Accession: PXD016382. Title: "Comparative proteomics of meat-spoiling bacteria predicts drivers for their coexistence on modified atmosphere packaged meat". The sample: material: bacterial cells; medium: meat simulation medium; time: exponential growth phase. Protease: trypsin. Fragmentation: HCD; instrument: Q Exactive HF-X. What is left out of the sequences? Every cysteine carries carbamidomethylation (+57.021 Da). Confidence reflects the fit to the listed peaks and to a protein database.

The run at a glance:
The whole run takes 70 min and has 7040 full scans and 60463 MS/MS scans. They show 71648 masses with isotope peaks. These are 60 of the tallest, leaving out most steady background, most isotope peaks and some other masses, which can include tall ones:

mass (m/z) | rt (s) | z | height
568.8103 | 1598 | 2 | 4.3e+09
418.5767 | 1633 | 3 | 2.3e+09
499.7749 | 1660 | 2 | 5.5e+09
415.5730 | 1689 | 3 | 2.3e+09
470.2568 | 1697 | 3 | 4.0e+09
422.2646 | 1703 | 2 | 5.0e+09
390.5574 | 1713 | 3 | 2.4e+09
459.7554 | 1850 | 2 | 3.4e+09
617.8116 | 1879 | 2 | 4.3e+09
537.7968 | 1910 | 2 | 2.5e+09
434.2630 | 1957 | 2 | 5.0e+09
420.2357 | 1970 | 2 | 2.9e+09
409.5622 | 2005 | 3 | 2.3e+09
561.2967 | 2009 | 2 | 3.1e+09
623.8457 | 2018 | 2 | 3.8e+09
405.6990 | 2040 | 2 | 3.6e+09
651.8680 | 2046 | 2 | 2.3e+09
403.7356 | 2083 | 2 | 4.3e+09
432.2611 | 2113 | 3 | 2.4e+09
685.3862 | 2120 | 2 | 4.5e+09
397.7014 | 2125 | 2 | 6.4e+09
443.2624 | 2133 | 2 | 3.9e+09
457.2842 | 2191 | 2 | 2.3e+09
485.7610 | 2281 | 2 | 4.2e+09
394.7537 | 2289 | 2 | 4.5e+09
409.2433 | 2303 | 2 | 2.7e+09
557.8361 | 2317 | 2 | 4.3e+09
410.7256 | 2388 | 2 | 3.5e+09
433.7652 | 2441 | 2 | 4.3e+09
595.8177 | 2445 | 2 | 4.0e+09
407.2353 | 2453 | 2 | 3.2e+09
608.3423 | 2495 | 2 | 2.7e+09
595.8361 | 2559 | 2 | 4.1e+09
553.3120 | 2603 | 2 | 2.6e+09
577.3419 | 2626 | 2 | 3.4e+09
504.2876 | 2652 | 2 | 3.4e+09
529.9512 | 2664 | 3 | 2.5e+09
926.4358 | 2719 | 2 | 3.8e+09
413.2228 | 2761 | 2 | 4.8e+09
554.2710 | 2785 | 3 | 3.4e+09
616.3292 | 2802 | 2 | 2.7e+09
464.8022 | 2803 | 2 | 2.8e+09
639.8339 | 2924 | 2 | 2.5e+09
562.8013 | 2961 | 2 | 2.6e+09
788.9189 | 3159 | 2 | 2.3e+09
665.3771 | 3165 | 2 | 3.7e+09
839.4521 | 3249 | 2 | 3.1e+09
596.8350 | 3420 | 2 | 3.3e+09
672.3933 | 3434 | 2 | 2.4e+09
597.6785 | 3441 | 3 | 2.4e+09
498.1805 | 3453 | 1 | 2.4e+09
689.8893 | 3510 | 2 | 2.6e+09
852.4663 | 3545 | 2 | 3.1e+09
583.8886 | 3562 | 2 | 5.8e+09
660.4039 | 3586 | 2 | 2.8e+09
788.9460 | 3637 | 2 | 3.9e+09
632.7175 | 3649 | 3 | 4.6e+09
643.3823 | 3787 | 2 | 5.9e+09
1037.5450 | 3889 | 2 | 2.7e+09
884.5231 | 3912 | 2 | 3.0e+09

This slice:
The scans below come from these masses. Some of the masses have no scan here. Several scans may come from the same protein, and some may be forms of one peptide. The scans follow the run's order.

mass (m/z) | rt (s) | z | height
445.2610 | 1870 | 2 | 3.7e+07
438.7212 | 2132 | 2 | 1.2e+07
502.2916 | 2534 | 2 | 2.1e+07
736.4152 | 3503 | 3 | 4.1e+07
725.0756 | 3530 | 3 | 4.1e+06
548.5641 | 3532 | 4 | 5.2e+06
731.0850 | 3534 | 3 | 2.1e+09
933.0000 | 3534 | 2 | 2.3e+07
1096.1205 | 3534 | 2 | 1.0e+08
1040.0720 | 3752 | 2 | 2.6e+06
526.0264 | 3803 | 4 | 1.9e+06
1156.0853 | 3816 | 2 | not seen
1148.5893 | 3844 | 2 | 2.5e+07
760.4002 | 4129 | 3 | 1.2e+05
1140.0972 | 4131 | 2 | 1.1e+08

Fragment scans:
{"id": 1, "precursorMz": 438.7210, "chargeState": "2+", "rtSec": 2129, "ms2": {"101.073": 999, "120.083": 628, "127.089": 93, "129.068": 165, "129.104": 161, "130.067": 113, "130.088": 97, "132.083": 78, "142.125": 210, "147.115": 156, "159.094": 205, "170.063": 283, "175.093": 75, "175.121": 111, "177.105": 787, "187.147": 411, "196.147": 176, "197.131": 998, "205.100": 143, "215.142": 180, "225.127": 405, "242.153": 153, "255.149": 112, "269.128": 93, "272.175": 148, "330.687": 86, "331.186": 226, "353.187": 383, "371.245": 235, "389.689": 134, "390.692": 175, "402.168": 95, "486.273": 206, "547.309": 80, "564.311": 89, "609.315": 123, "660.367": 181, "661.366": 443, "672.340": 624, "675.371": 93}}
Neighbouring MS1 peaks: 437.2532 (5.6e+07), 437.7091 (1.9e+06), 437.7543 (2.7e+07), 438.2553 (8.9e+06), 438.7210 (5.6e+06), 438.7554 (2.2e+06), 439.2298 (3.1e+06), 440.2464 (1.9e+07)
Assigned peaks: 175.121: y1, 272.175: y2, 371.245: y3, 486.273: y4, 672.340: y6, 205.100: b2, 255.149: y2-NH3, 177.105: a2, 120.083: Imm-F
Top hit: GFGEDVPR (0.99)
Protein: Phosphoglycerate kinase (pgk, A0A1D2KJJ8)

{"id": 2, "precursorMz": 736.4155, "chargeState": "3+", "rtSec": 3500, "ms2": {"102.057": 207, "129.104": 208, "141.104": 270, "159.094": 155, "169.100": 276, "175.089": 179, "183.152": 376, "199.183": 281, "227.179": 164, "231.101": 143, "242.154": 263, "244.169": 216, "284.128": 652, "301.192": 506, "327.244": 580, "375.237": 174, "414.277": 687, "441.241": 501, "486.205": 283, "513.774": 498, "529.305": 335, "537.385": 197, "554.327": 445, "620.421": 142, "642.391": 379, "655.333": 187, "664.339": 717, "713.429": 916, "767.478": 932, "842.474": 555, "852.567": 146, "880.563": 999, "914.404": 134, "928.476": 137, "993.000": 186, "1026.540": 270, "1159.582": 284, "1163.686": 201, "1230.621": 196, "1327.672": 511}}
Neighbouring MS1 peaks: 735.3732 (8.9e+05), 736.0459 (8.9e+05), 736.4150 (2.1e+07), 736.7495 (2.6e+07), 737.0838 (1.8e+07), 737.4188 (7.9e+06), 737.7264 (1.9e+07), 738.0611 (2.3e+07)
Assigned peaks: 244.169: y2, 301.192: y3, 414.277: y4, 529.305: y5, 642.391: y6, 713.429: y7, 842.474: y8, 1159.582: y10, 1230.621: y11, 1327.672: y12, 664.339: y12^2+, 327.244: b3, 537.385: b5, 767.478: b7, 880.563: b8, 1163.686: b11, 129.104: y1-H2O, 1026.540: y9-H2O, 513.774: y9-H2O^2+, 655.333: y12-H2O^2+, 620.421: b6-H2O, 375.237: b7-H2O^2+, 852.567: a8, 141.104: int. PA-CO, 169.100: int. PA, 231.101: int. TE, 284.128: int. PAD, 441.241: int. PITE, 486.205: int. PADW(ox), 554.327: int. PITEI, 102.057: Imm-E, 159.094: Imm-W
Top hit: KVVPITEIPADW(ox)EALDIGPK (0.90)
Protein: Phosphoglycerate kinase (pgk, A0A1D2KJJ8)

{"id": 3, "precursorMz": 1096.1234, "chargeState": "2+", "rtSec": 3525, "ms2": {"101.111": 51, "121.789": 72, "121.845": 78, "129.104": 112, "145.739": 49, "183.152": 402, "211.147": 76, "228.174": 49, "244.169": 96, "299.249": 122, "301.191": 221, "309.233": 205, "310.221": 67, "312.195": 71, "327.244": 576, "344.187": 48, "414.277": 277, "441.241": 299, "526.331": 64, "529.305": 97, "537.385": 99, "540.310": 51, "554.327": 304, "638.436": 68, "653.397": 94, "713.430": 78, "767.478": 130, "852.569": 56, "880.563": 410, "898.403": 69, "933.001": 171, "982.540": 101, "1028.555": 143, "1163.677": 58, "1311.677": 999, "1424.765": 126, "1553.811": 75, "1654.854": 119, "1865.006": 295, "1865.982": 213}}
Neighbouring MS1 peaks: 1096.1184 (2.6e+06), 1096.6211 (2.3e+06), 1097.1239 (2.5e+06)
Compared with scan 2, the neutral mass is about 15.99 Da lighter. Recurring here: that scan's b7, b8, b11, y2, y3, y4, y5 and y7. Moved by the same mass: scan 2's y12 to 1311.677.
Assigned peaks: 244.169: y2, 301.191: y3, 414.277: y4, 529.305: y5, 713.430: y7, 1028.555: y9, 1311.677: y12, 1424.765: y13, 1553.811: y14, 1654.854: y15, 1865.006: y17, 933.001: y17^2+, 982.540: y18^2+, 228.174: b2, 327.244: b3, 537.385: b5, 638.436: b6, 767.478: b7, 880.563: b8, 1163.677: b11, 129.104: y1-H2O, 211.147: b2-NH3, 309.233: b3-H2O, 101.111: a1, 299.249: a3, 852.569: a8, 312.195: int. PIT, 344.187: int. ITE, 441.241: int. PITE, 554.327: int. PITEI
Top hit: KVVPITEIPADWEALDIGPK (0.99)
Protein: Phosphoglycerate kinase (pgk, A0A1D2KJJ8)

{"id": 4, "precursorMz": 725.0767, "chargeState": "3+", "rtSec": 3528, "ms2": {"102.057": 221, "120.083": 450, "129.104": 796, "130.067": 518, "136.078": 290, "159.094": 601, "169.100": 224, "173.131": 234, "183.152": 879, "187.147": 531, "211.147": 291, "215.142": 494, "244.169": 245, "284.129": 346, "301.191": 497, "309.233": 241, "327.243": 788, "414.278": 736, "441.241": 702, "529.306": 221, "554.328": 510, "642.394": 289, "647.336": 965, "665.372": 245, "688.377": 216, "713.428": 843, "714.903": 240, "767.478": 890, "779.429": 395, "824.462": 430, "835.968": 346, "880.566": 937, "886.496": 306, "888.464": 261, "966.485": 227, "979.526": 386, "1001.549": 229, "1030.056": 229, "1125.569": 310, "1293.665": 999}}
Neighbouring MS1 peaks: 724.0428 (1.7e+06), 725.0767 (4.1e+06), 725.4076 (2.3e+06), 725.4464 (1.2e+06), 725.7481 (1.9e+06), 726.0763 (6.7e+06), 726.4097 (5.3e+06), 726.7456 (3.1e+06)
Against scan 3, the neutral mass is about 18.02 Da lighter. The peaks in common include that scan's b3, b7, b8, y2, y3, y4, y5 and y7. Moved by the same mass: scan 3's y12 to 1293.665.
Assigned peaks: 244.169: y2, 301.191: y3, 414.278: y4, 529.306: y5, 642.394: y6, 713.428: y7, 824.462: y8, 1125.569: y10, 1293.665: y12, 647.336: y12^2+, 327.243: b3, 767.478: b7, 880.566: b8, 129.104: y1-H2O, 211.147: b2-NH3, 309.233: b3-H2O, 169.100: int. PA, 187.147: int. IT-CO, 215.142: int. IT, 284.129: int. PAD, 441.241: int. PITE, 554.328: int. PITEI, 102.057: Imm-E, 159.094: Imm-W
Top hit: KVVPITEIPADWE(-h2o)ALDIGPK (0.75); KVVPITEIPAD(-h2o)WEALDIGPK (0.15)
The doubt is over which residue is modified.
Protein: Phosphoglycerate kinase (pgk, A0A1D2KJJ8)

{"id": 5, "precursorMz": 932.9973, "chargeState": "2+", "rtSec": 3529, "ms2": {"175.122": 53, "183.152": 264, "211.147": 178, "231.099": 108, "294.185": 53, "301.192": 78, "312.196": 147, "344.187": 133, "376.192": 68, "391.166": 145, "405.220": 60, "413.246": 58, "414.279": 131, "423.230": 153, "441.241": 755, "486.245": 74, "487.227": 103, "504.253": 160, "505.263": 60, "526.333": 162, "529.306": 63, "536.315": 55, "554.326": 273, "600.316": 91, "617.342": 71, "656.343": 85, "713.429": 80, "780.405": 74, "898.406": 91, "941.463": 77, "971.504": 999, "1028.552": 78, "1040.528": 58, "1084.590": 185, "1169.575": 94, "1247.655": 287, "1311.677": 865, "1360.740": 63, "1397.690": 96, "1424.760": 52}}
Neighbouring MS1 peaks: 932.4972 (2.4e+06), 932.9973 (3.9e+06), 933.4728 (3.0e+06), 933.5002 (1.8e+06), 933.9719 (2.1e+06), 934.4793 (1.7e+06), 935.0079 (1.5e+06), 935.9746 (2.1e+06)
Against scan 3, this peptide measures about 326.25 Da lighter. The peaks in common include that scan's y3, y4, y5, y7, y9, y12 and y13.
Assigned peaks: 301.192: y3, 414.279: y4, 529.306: y5, 713.429: y7, 1028.552: y9, 1311.677: y12, 656.343: y12^2+, 1424.760: y13, 211.147: b2, 312.196: b3, 441.241: b4, 554.326: b5, 294.185: b3-H2O, 423.230: b4-H2O, 536.315: b5-H2O, 183.152: a2, 413.246: a4, 526.333: a5, 231.099: int. TE, 344.187: int. ITE
Top hit: PITEIPADWEALDIGPK (0.99)
Protein: Phosphoglycerate kinase (pgk, A0A1D2KJJ8)

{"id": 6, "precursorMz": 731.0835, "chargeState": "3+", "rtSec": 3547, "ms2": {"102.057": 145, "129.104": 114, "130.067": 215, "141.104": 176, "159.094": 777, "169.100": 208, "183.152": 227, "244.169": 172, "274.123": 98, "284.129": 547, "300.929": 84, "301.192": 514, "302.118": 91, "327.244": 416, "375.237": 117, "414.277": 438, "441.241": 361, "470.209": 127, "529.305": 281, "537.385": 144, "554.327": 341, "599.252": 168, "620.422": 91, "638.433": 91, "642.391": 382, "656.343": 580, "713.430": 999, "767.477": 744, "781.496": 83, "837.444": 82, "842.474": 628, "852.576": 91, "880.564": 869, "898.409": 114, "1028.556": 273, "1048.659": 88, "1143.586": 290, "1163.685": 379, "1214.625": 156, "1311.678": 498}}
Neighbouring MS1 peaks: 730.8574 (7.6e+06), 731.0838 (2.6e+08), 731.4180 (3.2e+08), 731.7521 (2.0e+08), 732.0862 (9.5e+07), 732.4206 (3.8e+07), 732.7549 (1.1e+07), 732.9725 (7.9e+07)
The same neutral mass as scan 3, in a different charge state and at about the same time. The peaks in common include scan 3's b11, y2, y3, y4, y5, y7, y9 and y12.
Assigned peaks: 244.169: y2, 301.192: y3, 414.277: y4, 529.305: y5, 642.391: y6, 713.430: y7, 842.474: y8, 1028.556: y9, 1143.586: y10, 1214.625: y11, 1311.678: y12, 656.343: y12^2+, 327.244: b3, 537.385: b5, 638.433: b6, 767.477: b7, 880.564: b8, 1048.659: b10, 1163.685: b11, 129.104: y1-H2O, 620.422: b6-H2O, 375.237: b7-H2O^2+, 141.104: int. PA-CO, 169.100: int. PA, 274.123: int. DW-CO, 284.129: int. PAD, 302.118: int. DW, 441.241: int. PITE, 470.209: int. PADW, 554.327: int. PITEI, 599.252: int. PADWE, 102.057: Imm-E, 159.094: Imm-W
Top hit: KVVPITEIPADWEALDIGPK (0.99)
Protein: Phosphoglycerate kinase (pgk, A0A1D2KJJ8)

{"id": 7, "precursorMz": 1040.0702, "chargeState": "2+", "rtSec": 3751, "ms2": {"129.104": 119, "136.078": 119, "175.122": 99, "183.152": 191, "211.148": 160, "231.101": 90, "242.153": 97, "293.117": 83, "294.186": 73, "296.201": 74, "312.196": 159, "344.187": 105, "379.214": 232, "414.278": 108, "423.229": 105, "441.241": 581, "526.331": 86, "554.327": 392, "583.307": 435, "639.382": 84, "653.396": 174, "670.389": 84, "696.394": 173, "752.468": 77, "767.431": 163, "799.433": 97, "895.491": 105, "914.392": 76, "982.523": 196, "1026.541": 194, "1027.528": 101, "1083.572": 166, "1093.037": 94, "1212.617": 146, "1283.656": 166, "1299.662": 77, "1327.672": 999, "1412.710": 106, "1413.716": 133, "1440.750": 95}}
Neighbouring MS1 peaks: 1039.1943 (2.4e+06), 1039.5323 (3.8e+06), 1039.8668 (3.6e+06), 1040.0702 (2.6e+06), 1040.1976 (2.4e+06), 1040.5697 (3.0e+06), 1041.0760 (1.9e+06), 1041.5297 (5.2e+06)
Assigned peaks: 414.278: y4, 1327.672: y12, 1440.750: y13, 296.201: b3, 639.382: b6, 752.468: b7, 129.104: y1-H2O, 1026.541: y9-H2O, 1027.528: y9-NH3, 1212.617: y11-H2O, 294.186: int. PIT-H2O, 312.196: int. PIT, 344.187: int. ITE, 441.241: int. PITE, 554.327: int. PITEI
Top hit: VVPITEIPADW(ox)EALDIGPK (0.35)
Protein: Phosphoglycerate kinase (pgk, A0A1D2KJJ8), if the peptide is right

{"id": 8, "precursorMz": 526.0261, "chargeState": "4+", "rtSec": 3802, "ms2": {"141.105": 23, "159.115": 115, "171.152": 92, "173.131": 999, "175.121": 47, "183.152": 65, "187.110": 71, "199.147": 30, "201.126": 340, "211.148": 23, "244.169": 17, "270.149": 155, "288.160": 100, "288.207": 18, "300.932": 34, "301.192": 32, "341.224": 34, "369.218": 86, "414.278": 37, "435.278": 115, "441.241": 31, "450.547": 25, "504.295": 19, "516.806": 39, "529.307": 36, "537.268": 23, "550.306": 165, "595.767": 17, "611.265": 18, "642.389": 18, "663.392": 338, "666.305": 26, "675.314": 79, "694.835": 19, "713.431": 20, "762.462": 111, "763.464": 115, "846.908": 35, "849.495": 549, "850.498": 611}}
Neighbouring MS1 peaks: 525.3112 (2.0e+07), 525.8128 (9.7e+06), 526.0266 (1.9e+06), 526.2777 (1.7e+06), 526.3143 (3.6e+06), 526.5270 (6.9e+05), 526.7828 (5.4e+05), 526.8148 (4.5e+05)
Against scan 6, the neutral mass is about 90.15 Da lighter. Recurring here: that scan's y2, y3, y4, y5, y6 and y7.
Assigned peaks: 244.169: y2, 301.192: y3, 414.278: y4, 529.307: y5, 642.389: y6, 713.431: y7, 675.314: y12^2+, 846.908: y15^2+, 199.147: b2, 666.305: y12-H2O^2+, 171.152: a2, 441.241: int. PITE
Top hit: VVPITEIPADWEALDIGPK with a calcium ion in place of two protons (+37.947 Da) (unlocalised) (0.75)
Protein: Phosphoglycerate kinase (pgk, A0A1D2KJJ8), if the peptide is right

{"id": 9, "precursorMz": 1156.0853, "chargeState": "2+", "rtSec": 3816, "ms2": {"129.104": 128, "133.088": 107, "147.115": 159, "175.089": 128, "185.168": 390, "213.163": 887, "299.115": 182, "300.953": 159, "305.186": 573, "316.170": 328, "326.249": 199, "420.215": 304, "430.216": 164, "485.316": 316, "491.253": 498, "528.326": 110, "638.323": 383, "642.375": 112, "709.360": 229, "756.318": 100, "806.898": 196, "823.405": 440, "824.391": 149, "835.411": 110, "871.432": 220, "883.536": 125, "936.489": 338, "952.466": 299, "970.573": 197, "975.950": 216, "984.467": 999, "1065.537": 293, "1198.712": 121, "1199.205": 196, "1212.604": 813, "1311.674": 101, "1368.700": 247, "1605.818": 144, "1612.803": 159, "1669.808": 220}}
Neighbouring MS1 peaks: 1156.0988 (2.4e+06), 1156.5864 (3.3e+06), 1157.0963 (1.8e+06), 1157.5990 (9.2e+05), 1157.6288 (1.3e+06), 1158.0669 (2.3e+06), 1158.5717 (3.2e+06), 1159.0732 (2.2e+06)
Assigned peaks: 147.115: y1, 305.186: y3, 420.215: y4, 491.253: y5, 638.323: y6, 709.360: y7, 823.405: y8, 936.489: y9, 1065.537: y10, 1212.604: y11, 1311.674: y12, 1368.700: y13, 1612.803: y15, 806.898: y15^2+, 1669.808: y16, 835.411: y16^2+, 213.163: b2, 326.249: b3, 528.326: b4, 642.375: b5, 129.104: y1-H2O, 1605.818: y16-CH4SO, 984.467: y18-H2O^2+, 185.168: a2, 316.170: int. IW(ox), 430.216: int. IW(ox)N
Top hit: LVIW(ox)NGPM(ox)GVFELNAFADGTK (0.85)
Protein: Phosphoglycerate kinase (pgk, A0A1D2KJJ8)

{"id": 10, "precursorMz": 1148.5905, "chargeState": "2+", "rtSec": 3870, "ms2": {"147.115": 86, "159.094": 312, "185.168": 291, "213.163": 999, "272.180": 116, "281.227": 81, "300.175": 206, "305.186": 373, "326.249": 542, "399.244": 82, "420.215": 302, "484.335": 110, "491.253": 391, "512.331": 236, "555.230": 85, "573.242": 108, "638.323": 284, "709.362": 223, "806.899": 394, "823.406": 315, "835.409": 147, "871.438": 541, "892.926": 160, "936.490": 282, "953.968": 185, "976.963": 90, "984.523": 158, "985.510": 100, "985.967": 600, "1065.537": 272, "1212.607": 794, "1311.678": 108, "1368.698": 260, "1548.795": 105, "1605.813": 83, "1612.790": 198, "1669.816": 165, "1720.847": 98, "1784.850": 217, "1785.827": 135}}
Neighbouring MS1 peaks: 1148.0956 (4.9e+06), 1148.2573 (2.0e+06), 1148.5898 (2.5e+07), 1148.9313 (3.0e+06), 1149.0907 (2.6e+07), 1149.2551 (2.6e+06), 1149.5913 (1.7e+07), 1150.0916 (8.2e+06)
Against scan 9, this peptide measures about 14.99 Da lighter. Shared peaks include that scan's y10, y11, y12, y13, y15, y15^2+, y16 and y16^2+.
Assigned peaks: 147.115: y1, 305.186: y3, 420.215: y4, 491.253: y5, 638.323: y6, 709.362: y7, 823.406: y8, 936.490: y9, 1065.537: y10, 1212.607: y11, 1311.678: y12, 1368.698: y13, 1612.790: y15, 806.899: y15^2+, 1669.816: y16, 835.409: y16^2+, 1784.850: y17, 892.926: y17^2+, 985.967: y18^2+, 213.163: b2, 326.249: b3, 512.331: b4, 1548.795: y15-CH4SO, 1605.813: y16-CH4SO, 1720.847: y17-CH4SO, 953.968: y18-CH4SO^2+, 976.963: y18-H2O^2+, 185.168: a2, 484.335: a4, 272.180: int. IW-CO, 300.175: int. IW, 399.244: int. VIW, 159.094: Imm-W
Top hit: LVIWN(deam)GPM(ox)GVFELNAFADGTK (0.95)
Protein: Phosphoglycerate kinase (pgk, A0A1D2KJJ8)

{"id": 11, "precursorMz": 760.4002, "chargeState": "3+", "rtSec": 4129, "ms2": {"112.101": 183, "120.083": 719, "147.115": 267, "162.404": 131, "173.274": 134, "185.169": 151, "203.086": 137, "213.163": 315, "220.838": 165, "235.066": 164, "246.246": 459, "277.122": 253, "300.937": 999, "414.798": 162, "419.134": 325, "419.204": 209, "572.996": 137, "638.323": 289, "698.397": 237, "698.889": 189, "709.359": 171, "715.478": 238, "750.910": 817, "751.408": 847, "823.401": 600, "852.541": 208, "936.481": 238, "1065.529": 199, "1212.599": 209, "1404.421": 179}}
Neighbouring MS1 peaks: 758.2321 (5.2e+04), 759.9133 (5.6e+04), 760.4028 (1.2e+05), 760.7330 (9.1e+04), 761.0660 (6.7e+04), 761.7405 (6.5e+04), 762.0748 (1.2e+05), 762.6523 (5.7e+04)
Relative to scan 9, this peptide measures about 31.98 Da lighter. The peaks in common include scan 9's b2, y1, y6, y7, y8, y9, y10 and y11.
Assigned peaks: 147.115: y1, 638.323: y6, 709.359: y7, 823.401: y8, 936.481: y9, 1065.529: y10, 1212.599: y11, 213.163: b2, 185.169: a2, 120.083: Imm-F
Top hit: LVIWNGPMGVFELNAFADGTK (0.90)
Protein: Phosphoglycerate kinase (pgk, A0A1D2KJJ8)

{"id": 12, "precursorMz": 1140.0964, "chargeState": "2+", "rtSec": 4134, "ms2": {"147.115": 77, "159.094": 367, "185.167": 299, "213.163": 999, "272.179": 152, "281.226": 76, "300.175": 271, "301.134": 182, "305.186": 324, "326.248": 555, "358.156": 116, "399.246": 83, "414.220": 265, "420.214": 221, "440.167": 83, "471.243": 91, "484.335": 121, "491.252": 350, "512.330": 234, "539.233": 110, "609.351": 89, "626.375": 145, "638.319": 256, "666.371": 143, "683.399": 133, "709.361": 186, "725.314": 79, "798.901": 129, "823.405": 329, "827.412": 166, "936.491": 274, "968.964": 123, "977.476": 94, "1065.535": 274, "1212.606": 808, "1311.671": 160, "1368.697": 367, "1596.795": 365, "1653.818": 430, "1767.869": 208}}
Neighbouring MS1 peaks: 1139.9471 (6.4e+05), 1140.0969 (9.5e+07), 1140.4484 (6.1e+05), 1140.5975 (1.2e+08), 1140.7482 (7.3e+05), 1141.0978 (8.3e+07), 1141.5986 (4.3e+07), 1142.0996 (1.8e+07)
Same neutral mass as scan 11, in a different charge state and at about the same time. Shared peaks include that scan's b2, y1, y6, y7, y8, y9, y10 and y11.
Assigned peaks: 147.115: y1, 305.186: y3, 420.214: y4, 491.252: y5, 638.319: y6, 709.361: y7, 823.405: y8, 936.491: y9, 1065.535: y10, 1212.606: y11, 1311.671: y12, 1368.697: y13, 1596.795: y15, 798.901: y15^2+, 1653.818: y16, 827.412: y16^2+, 1767.869: y17, 977.476: y18^2+, 213.163: b2, 326.248: b3, 512.330: b4, 626.375: b5, 683.399: b6, 968.964: y18-NH3^2+, 609.351: b5-NH3, 666.371: b6-NH3, 185.167: a2, 484.335: a4, 272.179: int. IW-CO, 300.175: int. IW, 301.134: int. WN, 358.156: int. WNG, 399.246: int. VIW, 414.220: int. IWN, 471.243: int. IWNG, 159.094: Imm-W
Top hit: LVIWNGPMGVFELNAFADGTK (0.99)
Protein: Phosphoglycerate kinase (pgk, A0A1D2KJJ8)

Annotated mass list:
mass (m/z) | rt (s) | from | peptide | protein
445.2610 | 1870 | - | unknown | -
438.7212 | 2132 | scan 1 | GFGEDVPR | pgk
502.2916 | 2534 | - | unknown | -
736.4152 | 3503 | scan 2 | KVVPITEIPADW(ox)EALDIGPK | pgk
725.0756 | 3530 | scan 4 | KVVPITEIPADWE(-h2o)ALDIGPK (site uncertain) | pgk
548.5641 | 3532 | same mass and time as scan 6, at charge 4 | KVVPITEIPADWEALDIGPK | pgk
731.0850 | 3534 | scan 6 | KVVPITEIPADWEALDIGPK | pgk
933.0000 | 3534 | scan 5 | PITEIPADWEALDIGPK | pgk
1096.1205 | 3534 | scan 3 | KVVPITEIPADWEALDIGPK | pgk
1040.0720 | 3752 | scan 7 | VVPITEIPADW(ox)EALDIGPK (only a guess) | pgk, if the peptide is right
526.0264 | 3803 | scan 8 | VVPITEIPADWEALDIGPK and a calcium ion in place of two protons (+37.947 Da), position not fixed by the fragments (uncertain) | pgk, if the peptide is right
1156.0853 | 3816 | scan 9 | LVIW(ox)NGPM(ox)GVFELNAFADGTK | pgk
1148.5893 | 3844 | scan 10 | LVIWN(deam)GPM(ox)GVFELNAFADGTK | pgk
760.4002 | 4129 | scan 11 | LVIWNGPMGVFELNAFADGTK | pgk
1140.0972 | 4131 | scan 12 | LVIWNGPMGVFELNAFADGTK | pgk

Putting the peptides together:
- Scans 1, 2, 3, 4, 5, 6, 9, 10, 11 and 12: 4 peptides of Phosphoglycerate kinase (pgk, A0A1D2KJJ8). These scans cover residues 271-298 and 312-332 of its 393 residues. Scans 7 and 8 may belong here too.